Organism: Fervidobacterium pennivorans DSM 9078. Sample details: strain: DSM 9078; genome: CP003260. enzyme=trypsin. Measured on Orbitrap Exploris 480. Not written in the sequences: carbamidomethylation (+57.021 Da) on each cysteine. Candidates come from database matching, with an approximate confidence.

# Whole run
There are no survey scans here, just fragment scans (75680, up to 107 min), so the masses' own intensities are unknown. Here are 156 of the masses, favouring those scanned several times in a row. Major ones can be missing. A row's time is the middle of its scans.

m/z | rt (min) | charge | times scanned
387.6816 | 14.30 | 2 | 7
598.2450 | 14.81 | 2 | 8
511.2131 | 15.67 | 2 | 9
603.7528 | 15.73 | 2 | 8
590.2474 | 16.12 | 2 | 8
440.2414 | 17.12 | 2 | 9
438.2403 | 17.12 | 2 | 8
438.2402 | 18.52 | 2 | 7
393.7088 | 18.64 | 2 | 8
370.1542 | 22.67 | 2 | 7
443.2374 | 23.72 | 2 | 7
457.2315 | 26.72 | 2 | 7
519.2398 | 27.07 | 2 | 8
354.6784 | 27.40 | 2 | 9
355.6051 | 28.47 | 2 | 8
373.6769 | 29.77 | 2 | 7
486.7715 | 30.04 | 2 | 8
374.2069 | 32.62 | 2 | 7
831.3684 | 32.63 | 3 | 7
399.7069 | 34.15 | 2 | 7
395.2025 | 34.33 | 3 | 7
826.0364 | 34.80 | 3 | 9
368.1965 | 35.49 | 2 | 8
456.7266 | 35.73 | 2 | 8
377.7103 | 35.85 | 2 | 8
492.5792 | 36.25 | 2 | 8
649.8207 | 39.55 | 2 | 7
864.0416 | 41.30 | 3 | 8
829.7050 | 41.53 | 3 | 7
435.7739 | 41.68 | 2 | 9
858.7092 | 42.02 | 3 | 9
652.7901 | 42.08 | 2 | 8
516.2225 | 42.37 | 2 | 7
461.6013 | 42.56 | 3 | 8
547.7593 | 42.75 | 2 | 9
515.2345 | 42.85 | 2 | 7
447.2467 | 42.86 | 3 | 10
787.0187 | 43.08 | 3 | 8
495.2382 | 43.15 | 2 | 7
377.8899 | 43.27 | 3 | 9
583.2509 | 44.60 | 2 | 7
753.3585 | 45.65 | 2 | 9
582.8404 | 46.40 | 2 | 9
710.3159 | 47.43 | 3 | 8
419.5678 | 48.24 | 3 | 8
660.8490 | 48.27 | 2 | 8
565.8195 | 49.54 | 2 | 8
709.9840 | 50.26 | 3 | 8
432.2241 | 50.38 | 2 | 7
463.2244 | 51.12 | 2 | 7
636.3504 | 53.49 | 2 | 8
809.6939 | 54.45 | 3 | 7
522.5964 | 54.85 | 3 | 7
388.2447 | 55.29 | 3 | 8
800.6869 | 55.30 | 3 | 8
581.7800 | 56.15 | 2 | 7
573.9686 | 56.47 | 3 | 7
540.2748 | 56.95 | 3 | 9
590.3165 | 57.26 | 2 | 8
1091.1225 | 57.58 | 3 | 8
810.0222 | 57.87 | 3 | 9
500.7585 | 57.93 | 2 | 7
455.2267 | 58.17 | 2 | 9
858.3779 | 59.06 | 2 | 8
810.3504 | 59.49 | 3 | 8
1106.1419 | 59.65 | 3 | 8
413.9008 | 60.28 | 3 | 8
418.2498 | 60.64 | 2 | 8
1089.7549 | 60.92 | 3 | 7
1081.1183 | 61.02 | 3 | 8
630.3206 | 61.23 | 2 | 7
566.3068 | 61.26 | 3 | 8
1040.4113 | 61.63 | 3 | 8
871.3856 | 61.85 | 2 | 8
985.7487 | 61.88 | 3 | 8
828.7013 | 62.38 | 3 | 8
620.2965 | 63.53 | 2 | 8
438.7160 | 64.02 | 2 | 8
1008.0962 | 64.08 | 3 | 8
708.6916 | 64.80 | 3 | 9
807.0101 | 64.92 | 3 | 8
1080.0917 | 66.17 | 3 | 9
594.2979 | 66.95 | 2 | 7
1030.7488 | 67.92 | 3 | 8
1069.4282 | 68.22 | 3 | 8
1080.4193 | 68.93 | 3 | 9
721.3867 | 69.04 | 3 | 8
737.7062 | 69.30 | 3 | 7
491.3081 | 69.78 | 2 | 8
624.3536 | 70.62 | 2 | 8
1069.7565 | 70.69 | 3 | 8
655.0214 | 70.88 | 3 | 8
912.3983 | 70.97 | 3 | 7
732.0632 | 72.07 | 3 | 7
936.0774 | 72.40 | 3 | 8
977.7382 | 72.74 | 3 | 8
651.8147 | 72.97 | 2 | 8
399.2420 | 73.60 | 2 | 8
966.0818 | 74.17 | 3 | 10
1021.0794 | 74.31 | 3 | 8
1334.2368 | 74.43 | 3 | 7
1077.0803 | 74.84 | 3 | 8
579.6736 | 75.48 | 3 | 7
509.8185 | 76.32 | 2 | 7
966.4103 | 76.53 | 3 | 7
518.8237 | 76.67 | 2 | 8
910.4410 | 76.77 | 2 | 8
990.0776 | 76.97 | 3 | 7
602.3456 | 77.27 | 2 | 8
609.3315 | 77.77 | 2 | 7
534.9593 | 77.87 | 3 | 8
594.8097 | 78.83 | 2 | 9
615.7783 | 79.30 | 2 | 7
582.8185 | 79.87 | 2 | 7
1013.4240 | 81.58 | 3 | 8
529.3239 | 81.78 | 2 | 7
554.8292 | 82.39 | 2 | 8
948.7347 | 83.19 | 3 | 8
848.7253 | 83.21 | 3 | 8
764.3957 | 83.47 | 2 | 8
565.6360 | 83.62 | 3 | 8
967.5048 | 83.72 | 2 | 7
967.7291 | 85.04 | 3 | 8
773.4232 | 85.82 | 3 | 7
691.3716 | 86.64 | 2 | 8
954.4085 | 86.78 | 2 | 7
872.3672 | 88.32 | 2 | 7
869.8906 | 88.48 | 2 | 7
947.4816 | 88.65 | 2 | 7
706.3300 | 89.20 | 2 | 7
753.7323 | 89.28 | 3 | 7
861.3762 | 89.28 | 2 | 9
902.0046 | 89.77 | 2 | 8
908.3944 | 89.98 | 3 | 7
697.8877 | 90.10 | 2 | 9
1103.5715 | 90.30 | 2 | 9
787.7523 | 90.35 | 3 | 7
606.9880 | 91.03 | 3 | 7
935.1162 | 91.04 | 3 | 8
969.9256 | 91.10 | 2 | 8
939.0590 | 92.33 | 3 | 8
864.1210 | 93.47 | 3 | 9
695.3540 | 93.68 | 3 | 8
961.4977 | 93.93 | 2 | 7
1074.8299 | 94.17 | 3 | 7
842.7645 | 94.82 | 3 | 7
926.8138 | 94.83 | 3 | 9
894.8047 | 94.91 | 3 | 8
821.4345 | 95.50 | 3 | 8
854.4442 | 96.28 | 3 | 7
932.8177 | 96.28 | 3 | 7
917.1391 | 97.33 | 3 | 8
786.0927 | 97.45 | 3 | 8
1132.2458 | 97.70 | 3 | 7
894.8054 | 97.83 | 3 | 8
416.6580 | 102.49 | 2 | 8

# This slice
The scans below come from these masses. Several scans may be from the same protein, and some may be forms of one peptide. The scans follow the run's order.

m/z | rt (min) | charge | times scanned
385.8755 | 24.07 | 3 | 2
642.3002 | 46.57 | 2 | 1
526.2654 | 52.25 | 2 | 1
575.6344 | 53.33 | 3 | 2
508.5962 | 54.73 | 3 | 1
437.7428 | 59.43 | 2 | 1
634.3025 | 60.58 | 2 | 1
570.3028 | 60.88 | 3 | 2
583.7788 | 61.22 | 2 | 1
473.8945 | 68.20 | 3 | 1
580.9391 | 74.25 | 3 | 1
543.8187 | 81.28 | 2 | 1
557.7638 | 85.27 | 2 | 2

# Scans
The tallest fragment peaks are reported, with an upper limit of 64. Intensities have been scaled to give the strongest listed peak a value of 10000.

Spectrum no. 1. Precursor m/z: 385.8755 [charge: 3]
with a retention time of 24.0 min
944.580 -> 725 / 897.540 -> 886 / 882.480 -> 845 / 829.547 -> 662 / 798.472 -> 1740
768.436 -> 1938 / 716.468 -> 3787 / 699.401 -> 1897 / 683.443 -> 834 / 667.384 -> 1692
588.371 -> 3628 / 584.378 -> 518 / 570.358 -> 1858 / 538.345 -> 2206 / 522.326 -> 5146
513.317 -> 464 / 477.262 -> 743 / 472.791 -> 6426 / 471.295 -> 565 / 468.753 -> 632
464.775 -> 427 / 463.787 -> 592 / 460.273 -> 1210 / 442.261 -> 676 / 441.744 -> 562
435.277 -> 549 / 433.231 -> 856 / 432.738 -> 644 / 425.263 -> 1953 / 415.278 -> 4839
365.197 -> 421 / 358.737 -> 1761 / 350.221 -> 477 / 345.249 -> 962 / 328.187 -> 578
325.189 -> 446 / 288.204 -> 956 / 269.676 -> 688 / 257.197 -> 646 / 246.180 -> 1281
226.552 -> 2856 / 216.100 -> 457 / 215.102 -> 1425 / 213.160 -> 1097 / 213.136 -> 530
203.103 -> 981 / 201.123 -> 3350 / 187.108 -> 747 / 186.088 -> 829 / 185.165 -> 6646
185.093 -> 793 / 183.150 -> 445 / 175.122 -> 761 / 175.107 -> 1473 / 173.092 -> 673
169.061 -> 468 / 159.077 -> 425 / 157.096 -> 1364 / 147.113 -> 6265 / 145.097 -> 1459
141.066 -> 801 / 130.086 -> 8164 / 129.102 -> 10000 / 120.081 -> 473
Annotation: y1 (175.122) | y2 (288.204) | y3 (425.263) | y3 2+ (213.136) | y4 (538.345) | y4 2+ (269.676) | y5 (667.384) | y6 (768.436) | y7 (882.480) | y7 2+ (441.744) | y8 2+ (477.262) | b2 (203.103) | y5-H2O 2+ (325.189) | y7-H2O 2+ (432.738) | y7-NH3 2+ (433.231) | y8-NH3 2+ (468.753) | b2-H2O (185.093) | a2 (175.107)
Call: TTANTELHLR - confident
Apparently also in the isolation window: IVDIKKDVVK (3+, m/z 386.25): y1 (147.113) | b2 (213.160) | y2 (246.180) | b3 (328.187) | y3 (345.249) | y5 (588.371) | y6 (716.468) | y7 (829.547) | y8 (944.580)

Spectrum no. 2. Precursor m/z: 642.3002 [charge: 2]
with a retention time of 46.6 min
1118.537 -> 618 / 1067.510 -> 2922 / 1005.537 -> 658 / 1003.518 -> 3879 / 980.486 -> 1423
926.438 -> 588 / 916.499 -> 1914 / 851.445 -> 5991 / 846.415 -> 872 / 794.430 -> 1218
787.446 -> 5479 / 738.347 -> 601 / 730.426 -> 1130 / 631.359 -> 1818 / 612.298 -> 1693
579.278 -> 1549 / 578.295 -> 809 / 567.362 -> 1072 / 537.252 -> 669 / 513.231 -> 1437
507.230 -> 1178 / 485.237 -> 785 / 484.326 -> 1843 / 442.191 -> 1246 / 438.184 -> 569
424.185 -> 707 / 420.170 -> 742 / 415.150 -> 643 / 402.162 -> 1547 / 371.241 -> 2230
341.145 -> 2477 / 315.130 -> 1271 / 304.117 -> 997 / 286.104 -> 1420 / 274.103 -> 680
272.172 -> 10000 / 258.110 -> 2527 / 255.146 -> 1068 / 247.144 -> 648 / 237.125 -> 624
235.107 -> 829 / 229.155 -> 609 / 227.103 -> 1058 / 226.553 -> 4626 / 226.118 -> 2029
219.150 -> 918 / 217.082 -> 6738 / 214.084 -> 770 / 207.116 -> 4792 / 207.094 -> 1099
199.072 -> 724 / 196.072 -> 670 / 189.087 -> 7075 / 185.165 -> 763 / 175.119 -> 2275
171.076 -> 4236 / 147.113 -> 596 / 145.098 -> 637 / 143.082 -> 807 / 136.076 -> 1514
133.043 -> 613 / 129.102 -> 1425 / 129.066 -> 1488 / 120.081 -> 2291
Annotation: y1 (175.119) | y2 (272.172) | y3 (371.241) | y4 (484.326) | y5 (631.359) | y6 (794.430) | y7 (851.445) | y8 (980.486) | y9 (1067.510) | b2 (217.082) | b3 (304.117) | y2-NH3 (255.146) | y5-CH4SO (567.362) | y6-CH4SO (730.426) | y7-CH4SO (787.446) | y9-CH4SO (1003.518) | b2-H2O (199.072) | b3-H2O (286.104) | b4-H2O (415.150) | a2 (189.087) | internal-SEG (274.103) | immonium Y (136.076)
Call: TDSEGYM(ox)LVPR - confident

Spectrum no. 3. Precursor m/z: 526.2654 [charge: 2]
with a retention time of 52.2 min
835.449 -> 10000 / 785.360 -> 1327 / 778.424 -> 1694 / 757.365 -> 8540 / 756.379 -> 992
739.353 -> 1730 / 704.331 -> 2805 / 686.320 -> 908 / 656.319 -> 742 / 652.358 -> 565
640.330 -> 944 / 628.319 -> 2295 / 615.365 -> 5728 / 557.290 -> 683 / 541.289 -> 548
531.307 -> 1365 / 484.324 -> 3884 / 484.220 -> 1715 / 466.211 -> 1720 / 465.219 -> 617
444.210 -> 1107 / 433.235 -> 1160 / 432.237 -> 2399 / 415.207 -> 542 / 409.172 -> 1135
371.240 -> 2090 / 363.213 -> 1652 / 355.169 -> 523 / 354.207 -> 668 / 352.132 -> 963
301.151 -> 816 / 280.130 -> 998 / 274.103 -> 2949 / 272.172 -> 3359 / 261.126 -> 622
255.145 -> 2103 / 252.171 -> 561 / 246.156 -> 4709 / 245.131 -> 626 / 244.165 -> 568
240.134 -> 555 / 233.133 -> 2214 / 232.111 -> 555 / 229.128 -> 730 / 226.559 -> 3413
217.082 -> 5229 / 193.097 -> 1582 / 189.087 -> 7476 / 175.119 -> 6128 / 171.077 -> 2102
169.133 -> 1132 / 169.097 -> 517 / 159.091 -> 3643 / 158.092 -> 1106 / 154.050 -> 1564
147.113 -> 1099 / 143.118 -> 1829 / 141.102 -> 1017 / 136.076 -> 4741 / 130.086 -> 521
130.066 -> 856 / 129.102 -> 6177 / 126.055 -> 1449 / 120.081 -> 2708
Relative to scan 2, the neutral mass is about 232.07 Da lighter. The peaks in common include scan 2's y1, y2, y3 and y4. Shifted by that mass: scan 2's y9 to 835.449 (y7 here).
Annotation: y1 (175.119) | y2 (272.172) | y3 (371.240) | y4 (484.324) | y5 (615.365) | y6 (778.424) | y7 (835.449) | b2 (217.082) | b3 (274.103) | y1-NH3 (158.092) | y2-NH3 (255.145) | a2 (189.087) | internal-ML (245.131) | internal-GYM (352.132) | internal-GYML (465.219) | immonium Y (136.076)
Call: SEGYMLVPR - confident

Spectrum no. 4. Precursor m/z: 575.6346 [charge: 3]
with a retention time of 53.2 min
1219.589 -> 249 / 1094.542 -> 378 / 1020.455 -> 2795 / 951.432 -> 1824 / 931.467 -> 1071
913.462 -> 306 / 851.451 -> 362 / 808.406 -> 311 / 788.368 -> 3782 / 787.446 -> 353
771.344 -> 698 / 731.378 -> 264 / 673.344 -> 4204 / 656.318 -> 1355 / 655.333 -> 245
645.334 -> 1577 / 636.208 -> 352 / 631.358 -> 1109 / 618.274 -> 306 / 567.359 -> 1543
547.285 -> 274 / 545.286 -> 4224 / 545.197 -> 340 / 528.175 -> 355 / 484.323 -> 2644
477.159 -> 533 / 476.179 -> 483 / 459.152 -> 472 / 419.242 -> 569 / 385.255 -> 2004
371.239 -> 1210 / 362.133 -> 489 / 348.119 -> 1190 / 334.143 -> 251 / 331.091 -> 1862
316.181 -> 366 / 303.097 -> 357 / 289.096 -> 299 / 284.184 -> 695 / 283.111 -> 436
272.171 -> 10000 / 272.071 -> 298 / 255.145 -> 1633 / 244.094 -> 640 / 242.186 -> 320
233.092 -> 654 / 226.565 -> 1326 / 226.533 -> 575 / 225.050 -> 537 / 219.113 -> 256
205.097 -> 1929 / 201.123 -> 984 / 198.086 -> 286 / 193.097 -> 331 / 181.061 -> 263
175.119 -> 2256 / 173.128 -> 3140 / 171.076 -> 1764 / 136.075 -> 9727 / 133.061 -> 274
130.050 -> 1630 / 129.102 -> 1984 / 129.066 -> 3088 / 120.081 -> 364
Relative to scan 2, this peptide measures about 441.30 Da heavier. Recurring here: that scan's y1, y2, y3, y4 and y5.
Annotation: y1 (175.119) | y2 (272.171) | y3 (371.239) | y4 (484.323) | y5 (631.358) | y5 2+ (316.181) | b2 (201.123) | b9 (931.467) | b10 (1094.542) | y2-NH3 (255.145) | y5-CH4SO (567.359) | y5-CH4SO 2+ (284.184) | y7-CH4SO (787.446) | y11-CH4SO (1219.589) | b9-H2O (913.462) | a2 (173.128) | internal-IK (242.186) | immonium Y (136.075)
Call: SIIKTDSEGYM(ox)LVPR - confident

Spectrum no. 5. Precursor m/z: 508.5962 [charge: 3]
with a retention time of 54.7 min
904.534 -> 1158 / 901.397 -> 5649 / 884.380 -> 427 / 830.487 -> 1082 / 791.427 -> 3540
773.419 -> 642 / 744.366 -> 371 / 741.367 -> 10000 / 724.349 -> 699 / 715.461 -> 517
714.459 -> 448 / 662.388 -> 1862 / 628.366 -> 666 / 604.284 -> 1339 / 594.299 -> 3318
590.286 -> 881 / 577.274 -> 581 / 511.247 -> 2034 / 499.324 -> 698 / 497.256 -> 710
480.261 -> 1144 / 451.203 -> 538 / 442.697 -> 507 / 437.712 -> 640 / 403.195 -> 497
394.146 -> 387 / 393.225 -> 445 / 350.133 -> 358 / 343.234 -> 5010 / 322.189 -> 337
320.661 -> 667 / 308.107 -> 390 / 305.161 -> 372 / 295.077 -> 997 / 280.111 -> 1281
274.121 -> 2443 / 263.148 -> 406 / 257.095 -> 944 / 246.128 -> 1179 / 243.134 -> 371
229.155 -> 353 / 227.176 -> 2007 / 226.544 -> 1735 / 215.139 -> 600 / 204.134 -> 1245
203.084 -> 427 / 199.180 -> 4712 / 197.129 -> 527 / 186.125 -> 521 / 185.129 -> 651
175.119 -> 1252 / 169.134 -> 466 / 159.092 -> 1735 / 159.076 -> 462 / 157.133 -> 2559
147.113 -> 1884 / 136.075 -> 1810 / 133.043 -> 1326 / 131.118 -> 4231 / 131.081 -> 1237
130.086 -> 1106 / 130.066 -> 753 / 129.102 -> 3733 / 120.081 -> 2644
Annotation: y1 (147.113) | y2 (204.134) | b4 2+ (263.148) | b5 2+ (320.661) | b7 2+ (437.712) | b8 2+ (511.247) | b9 2+ (604.284) | y1-H2O (129.102) | y1-NH3 (130.086) | y2-H2O (186.125) | immonium F (120.081) | immonium Y (136.075) | immonium W (159.092)
Call: RPRDDAYFWLGK - confident
Apparently also in the isolation window: ICFNSAFR (2+, m/z 507.74): y1 (175.119) | b2 (274.121) | y2 (322.189) | y3 (393.225) | y5 (594.299) | y6 (741.367) | y7 (901.397)

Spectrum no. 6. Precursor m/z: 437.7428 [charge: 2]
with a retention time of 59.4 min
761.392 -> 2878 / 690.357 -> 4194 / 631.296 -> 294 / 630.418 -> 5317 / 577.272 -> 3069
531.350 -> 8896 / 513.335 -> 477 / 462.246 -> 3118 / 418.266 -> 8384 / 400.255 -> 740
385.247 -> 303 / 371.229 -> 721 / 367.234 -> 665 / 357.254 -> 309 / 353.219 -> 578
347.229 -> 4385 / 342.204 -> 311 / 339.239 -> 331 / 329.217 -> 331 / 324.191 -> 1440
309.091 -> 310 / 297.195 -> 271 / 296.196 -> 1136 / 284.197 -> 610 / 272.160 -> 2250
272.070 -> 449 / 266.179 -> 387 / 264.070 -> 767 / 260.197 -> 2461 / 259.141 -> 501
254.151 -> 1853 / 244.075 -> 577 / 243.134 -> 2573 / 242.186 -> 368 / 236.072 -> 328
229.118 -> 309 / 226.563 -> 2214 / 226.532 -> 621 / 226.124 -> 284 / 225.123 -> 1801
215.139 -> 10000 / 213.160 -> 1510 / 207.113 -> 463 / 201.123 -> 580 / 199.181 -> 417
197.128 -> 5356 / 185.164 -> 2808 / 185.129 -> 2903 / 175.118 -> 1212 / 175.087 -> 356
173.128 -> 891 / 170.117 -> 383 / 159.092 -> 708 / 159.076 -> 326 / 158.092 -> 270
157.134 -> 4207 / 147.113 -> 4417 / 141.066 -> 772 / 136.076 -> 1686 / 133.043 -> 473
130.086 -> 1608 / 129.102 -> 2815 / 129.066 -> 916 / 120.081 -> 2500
Annotation: y1 (175.118) | y3 (462.246) | y4 (577.272) | y5 (690.357) | y6 (761.392) | b2 (185.129) | y1-NH3 (158.092) | y2-NH3 (259.141) | a2 (157.134) | immonium W (159.092)
Call: LAIDWTR - confident

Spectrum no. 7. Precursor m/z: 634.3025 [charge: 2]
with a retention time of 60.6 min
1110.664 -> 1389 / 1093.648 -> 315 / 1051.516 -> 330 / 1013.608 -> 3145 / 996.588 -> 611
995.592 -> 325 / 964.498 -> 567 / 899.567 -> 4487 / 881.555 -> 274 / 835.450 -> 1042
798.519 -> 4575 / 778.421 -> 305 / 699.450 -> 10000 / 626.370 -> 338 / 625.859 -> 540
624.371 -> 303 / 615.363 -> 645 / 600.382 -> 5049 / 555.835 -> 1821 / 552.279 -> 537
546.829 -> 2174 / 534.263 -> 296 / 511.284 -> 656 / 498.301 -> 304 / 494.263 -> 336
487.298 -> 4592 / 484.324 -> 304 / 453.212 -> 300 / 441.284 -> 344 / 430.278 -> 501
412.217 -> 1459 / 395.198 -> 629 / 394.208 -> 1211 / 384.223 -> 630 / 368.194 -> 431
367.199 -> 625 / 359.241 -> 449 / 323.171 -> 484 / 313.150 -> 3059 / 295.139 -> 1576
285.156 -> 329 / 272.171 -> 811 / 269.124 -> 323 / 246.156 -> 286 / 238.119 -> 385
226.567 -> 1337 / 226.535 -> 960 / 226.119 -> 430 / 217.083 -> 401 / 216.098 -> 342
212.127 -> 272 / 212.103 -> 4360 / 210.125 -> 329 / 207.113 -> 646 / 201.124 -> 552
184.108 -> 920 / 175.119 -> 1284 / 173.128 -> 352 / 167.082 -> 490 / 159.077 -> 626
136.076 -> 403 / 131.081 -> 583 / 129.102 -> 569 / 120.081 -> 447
Relative to scan 2, the neutral mass is about 16.00 Da lighter. Recurring here: scan 2's b2, y1, y2 and y4. Moved by the same mass: scan 2's y5 to 615.363, y6 to 778.421, y7 to 835.450, y8 to 964.498, y9 to 1051.516.
Annotation: y1 (175.119) | y2 (272.171) | y4 (484.324) | y5 (615.363) | y6 (778.421) | y7 (835.450) | y8 (964.498) | y9 (1051.516) | b2 (217.083) | immonium Y (136.076)
Call: TDSEGYMLVPR - probable
Apparently also in the isolation window: GTPNTVVLGAIAR (2+, m/z 634.87): b2 (159.077) | y2 (246.156) | y3 (359.241) | y4 (430.278) | y5 (487.298) | y6 (600.382) | y7 (699.450) | y8 (798.519) | y9 (899.567) | y10 (1013.608) | y11 (1110.664)

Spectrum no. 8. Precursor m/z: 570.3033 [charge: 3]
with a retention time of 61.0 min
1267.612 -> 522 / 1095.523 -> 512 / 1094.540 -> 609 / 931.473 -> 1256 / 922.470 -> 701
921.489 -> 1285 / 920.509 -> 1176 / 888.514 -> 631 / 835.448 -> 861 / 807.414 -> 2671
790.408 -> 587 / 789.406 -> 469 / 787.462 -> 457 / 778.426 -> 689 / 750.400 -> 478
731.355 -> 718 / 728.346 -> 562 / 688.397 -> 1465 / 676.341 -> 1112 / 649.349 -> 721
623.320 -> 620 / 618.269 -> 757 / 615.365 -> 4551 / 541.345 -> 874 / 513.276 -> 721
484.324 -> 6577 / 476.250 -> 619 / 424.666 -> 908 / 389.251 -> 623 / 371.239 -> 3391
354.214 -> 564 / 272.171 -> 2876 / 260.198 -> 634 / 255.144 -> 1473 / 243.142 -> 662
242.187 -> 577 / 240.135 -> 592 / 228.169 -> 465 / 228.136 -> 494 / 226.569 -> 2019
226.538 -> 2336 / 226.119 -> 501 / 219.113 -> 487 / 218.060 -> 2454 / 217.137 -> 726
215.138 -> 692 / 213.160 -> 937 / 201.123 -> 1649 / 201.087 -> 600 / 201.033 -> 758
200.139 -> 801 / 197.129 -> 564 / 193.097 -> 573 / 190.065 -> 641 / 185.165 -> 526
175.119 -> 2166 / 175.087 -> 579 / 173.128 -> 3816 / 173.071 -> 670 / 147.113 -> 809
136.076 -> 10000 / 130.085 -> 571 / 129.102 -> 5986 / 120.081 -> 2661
Relative to scan 4, the neutral mass is about 15.99 Da lighter. The peaks in common include scan 4's b2, b9, b10, y1, y2, y3 and y4. Moved by the same mass: scan 4's y5 to 615.365.
Annotation: y1 (175.119) | y2 (272.171) | y3 (371.239) | y4 (484.324) | y5 (615.365) | y6 (778.426) | y7 (835.448) | b2 (201.123) | b9 (931.473) | b10 (1094.540) | y2-NH3 (255.144) | y3-NH3 (354.214) | a2 (173.128) | internal-LV-CO (185.165) | internal-VP (197.129) | internal-LV (213.160) | internal-IK (242.187) | immonium Y (136.076)
Call: SIIKTDSEGYMLVPR - confident

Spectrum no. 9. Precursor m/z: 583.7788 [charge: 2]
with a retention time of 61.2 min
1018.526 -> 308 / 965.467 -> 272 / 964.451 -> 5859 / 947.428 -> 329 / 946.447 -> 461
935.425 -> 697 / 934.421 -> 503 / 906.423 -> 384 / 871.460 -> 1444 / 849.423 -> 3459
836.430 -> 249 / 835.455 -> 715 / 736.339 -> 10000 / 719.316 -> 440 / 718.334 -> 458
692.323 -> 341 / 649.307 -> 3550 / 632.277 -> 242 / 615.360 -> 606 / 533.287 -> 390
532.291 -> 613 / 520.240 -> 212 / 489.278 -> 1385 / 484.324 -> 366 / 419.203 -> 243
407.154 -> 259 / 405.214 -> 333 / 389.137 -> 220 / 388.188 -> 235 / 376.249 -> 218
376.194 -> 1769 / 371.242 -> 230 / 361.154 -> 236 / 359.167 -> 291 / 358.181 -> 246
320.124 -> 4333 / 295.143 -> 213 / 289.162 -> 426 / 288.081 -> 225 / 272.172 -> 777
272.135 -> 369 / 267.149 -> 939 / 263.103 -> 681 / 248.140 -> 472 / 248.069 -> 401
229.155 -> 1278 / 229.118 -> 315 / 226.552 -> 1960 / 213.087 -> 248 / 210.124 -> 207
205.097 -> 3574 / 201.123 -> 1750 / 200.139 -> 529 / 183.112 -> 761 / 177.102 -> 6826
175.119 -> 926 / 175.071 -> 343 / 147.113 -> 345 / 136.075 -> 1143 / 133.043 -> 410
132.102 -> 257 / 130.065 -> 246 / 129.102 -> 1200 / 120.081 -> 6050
Against scan 7, the neutral mass is about 101.05 Da lighter. The peaks in common include that scan's y1, y2, y4, y5 and y7.
Annotation: y1 (175.119) | y2 (272.172) | y3 (371.242) | y4 (484.324) | y5 (615.360) | y7 (835.455) | b4 (389.137) | a2 (175.071) | immonium Y (136.075)
Call: DSEGYMLVPR - likely

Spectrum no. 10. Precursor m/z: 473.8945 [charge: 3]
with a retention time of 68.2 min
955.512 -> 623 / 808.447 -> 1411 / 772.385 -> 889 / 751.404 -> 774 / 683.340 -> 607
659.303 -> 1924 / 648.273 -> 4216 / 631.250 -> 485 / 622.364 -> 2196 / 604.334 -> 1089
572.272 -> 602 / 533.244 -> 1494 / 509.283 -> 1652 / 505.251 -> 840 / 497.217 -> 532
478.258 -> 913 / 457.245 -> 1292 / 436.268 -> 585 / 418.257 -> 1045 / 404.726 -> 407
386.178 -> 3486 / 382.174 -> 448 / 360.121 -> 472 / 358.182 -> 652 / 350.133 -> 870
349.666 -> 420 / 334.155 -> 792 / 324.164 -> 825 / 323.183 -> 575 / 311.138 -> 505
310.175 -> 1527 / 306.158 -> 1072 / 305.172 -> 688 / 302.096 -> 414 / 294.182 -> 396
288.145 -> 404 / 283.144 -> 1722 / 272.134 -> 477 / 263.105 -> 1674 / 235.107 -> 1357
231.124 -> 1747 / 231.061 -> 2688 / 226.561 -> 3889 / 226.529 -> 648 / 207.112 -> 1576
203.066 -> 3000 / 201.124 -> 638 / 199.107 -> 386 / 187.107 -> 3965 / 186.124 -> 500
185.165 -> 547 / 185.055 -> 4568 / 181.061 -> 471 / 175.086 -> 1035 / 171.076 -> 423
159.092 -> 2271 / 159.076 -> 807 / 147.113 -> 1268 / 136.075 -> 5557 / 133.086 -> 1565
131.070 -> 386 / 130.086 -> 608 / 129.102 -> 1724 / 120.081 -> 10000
Annotation: y2 (187.107) | y3 (324.164) | y5 (509.283) | y6 (622.364) | y7 (808.447) | y7 2+ (404.726) | y8 (955.512) | y8 2+ (478.258) | b2 (231.061) | b3 (302.096) | y3-H2O (306.158) | a2 (203.066) | internal-GKH (323.183) | internal-DAY (350.133) | internal-AYF (382.174) | internal-LGKH (436.268) | internal-YFW (497.217) | immonium F (120.081) | immonium Y (136.075) | immonium W (159.092)
Call: DDAYFWLGKHPA - confident

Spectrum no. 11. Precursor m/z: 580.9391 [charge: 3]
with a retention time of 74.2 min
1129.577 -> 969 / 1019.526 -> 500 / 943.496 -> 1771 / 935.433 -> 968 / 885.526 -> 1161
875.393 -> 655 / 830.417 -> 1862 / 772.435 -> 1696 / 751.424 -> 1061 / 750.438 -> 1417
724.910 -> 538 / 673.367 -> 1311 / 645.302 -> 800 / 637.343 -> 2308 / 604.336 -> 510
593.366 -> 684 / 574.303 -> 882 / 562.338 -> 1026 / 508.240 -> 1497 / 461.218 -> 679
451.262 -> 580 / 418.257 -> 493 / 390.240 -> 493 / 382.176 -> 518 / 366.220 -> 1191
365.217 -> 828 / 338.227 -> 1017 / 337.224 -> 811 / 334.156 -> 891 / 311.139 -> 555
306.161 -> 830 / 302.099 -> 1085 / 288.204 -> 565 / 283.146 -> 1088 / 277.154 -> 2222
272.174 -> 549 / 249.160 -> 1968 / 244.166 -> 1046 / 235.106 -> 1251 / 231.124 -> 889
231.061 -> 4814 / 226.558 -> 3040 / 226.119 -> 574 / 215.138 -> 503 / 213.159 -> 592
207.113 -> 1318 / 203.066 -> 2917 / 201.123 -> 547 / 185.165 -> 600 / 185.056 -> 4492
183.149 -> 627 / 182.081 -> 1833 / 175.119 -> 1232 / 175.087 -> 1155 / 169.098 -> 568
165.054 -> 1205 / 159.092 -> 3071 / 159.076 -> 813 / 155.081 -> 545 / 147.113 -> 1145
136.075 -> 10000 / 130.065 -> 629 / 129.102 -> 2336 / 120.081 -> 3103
Against scan 10, the neutral mass is about 321.13 Da heavier. Recurring here: scan 10's b2 and b3. Moved by the same mass: scan 10's y2 to 508.240 (y5 here), y3 to 645.302 (y6 here), y5 to 830.417 (y8 here), y6 to 943.496 (y9 here), y7 to 1129.577 (y10 here).
Annotation: y1 (182.081) | y5 (508.240) | y6 (645.302) | y8 (830.417) | y9 (943.496) | y10 (1129.577) | b2 (231.061) | b3 (302.099) | a2 (203.066) | internal-PAG (226.119) | internal-AYF (382.176) | immonium F (120.081) | immonium Y (136.075) | immonium W (159.092)
Call: DDAYFWLGKHPAGTY - confident

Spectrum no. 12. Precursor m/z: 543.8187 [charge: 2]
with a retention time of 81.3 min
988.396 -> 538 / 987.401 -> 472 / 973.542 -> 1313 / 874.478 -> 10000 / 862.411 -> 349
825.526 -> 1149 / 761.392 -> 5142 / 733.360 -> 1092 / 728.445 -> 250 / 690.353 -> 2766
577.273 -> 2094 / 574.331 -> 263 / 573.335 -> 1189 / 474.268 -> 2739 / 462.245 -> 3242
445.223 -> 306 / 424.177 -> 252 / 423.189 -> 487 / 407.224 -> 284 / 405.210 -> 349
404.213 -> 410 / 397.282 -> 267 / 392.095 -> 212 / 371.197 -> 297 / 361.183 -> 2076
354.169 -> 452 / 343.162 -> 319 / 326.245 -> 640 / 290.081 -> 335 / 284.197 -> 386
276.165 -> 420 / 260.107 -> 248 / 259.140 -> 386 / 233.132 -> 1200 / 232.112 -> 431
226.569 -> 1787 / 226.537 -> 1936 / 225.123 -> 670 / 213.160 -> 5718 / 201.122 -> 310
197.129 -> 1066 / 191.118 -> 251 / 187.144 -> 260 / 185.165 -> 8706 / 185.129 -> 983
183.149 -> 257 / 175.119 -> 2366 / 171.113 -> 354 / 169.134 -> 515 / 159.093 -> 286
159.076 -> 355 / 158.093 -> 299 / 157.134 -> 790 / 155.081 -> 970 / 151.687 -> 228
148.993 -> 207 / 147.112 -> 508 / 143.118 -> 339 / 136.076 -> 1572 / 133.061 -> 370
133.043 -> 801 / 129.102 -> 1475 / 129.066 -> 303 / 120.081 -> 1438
Compared with scan 6, the neutral mass is about 212.15 Da heavier. Recurring here: that scan's y1, y3, y4, y5 and y6. Shifted by that mass: that scan's b2 to 397.282 (b4 here).
Annotation: y1 (175.119) | y2 (276.165) | y3 (462.245) | y4 (577.273) | y5 (690.353) | y6 (761.392) | y7 (874.478) | y8 (973.542) | b2 (213.160) | b3 (326.245) | b4 (397.282) | y1-NH3 (158.093) | y2-NH3 (259.140) | y3-NH3 (445.223) | a2 (185.165) | internal-LA-CO (157.134) | internal-LA (185.129) | internal-VLA (284.197) | immonium W (159.093)
Call: IVLAIDWTR - confident

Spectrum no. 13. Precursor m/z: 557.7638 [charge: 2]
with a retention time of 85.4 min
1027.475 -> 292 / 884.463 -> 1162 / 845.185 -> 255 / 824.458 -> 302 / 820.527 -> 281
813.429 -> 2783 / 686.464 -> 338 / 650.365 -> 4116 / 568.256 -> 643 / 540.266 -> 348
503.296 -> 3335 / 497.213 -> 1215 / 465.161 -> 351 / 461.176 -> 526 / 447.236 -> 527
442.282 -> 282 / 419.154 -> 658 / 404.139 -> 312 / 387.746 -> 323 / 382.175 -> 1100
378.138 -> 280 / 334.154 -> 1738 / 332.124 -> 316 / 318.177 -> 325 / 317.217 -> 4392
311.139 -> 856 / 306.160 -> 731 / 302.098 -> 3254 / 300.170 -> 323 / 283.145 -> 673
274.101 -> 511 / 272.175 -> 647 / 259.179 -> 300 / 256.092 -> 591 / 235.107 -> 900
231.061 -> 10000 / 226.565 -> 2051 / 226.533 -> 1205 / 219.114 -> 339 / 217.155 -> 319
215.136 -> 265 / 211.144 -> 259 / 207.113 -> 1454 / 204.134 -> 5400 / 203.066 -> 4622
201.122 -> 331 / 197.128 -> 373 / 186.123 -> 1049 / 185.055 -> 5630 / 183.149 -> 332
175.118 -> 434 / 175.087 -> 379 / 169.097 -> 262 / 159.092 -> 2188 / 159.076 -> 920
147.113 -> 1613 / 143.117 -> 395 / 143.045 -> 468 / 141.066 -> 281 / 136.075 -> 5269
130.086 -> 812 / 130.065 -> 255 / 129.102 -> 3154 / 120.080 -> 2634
Relative to scan 10, this peptide measures about 305.15 Da lighter. Shared peaks include that scan's b2 and b3. Moved by the same mass: scan 10's y5 to 204.134 (y2 here), y6 to 317.217 (y3 here), y7 to 503.296 (y4 here), y8 to 650.365 (y5 here).
Annotation: y1 (147.113) | y2 (204.134) | y3 (317.217) | y4 (503.296) | y5 (650.365) | y6 (813.429) | y7 (884.463) | b2 (231.061) | b3 (302.098) | b4 (465.161) | y1-H2O (129.102) | y1-NH3 (130.086) | y2-H2O (186.123) | a2 (203.066) | a3 (274.101) | internal-AY-CO (207.113) | internal-AY (235.107) | internal-WL-CO (272.175) | internal-YF-CO (283.145) | internal-WL (300.170) | internal-FW-CO (306.160) | internal-YF (311.139) | internal-FW (334.154) | internal-AYF (382.175) | internal-FWL (447.236) | internal-AYFW (568.256) | immonium F (120.080) | immonium Y (136.075) | immonium W (159.092)
Call: DDAYFWLGK - confident

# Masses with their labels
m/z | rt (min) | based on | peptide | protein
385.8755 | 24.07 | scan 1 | TTANTELHLR | DUF4382 domain-containing protein (H9UBM6)
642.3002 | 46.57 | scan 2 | TDSEGYM(ox)LVPR | DUF4382 domain-containing protein (H9UBM6)
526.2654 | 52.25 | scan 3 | SEGYMLVPR | DUF4382 domain-containing protein (H9UBM6)
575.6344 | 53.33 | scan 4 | SIIKTDSEGYM(ox)LVPR | DUF4382 domain-containing protein (H9UBM6)
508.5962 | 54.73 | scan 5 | RPRDDAYFWLGK | DUF4382 domain-containing protein (H9UBM6)
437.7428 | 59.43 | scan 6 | LAIDWTR | DUF4382 domain-containing protein (H9UBM6)
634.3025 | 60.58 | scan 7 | TDSEGYMLVPR | DUF4382 domain-containing protein (H9UBM6)
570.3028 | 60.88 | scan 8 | SIIKTDSEGYMLVPR | DUF4382 domain-containing protein (H9UBM6)
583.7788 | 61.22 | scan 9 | DSEGYMLVPR (uncertain) | DUF4382 domain-containing protein (H9UBM6), if the peptide is right
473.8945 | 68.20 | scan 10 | DDAYFWLGKHPA | DUF4382 domain-containing protein (H9UBM6)
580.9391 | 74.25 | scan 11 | DDAYFWLGKHPAGTY | DUF4382 domain-containing protein (H9UBM6)
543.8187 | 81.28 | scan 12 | IVLAIDWTR | DUF4382 domain-containing protein (H9UBM6)
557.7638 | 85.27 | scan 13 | DDAYFWLGK | DUF4382 domain-containing protein (H9UBM6)

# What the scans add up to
- Scans 1, 2, 3, 4, 5, 6, 7, 8, 10, 11, 12 and 13: 10 peptides of DUF4382 domain-containing protein (Ferpe_0803, H9UBM6). These scans cover residues 174-197, 248-265 and 299-308 of its 313 residues. Scan 9 may belong here too.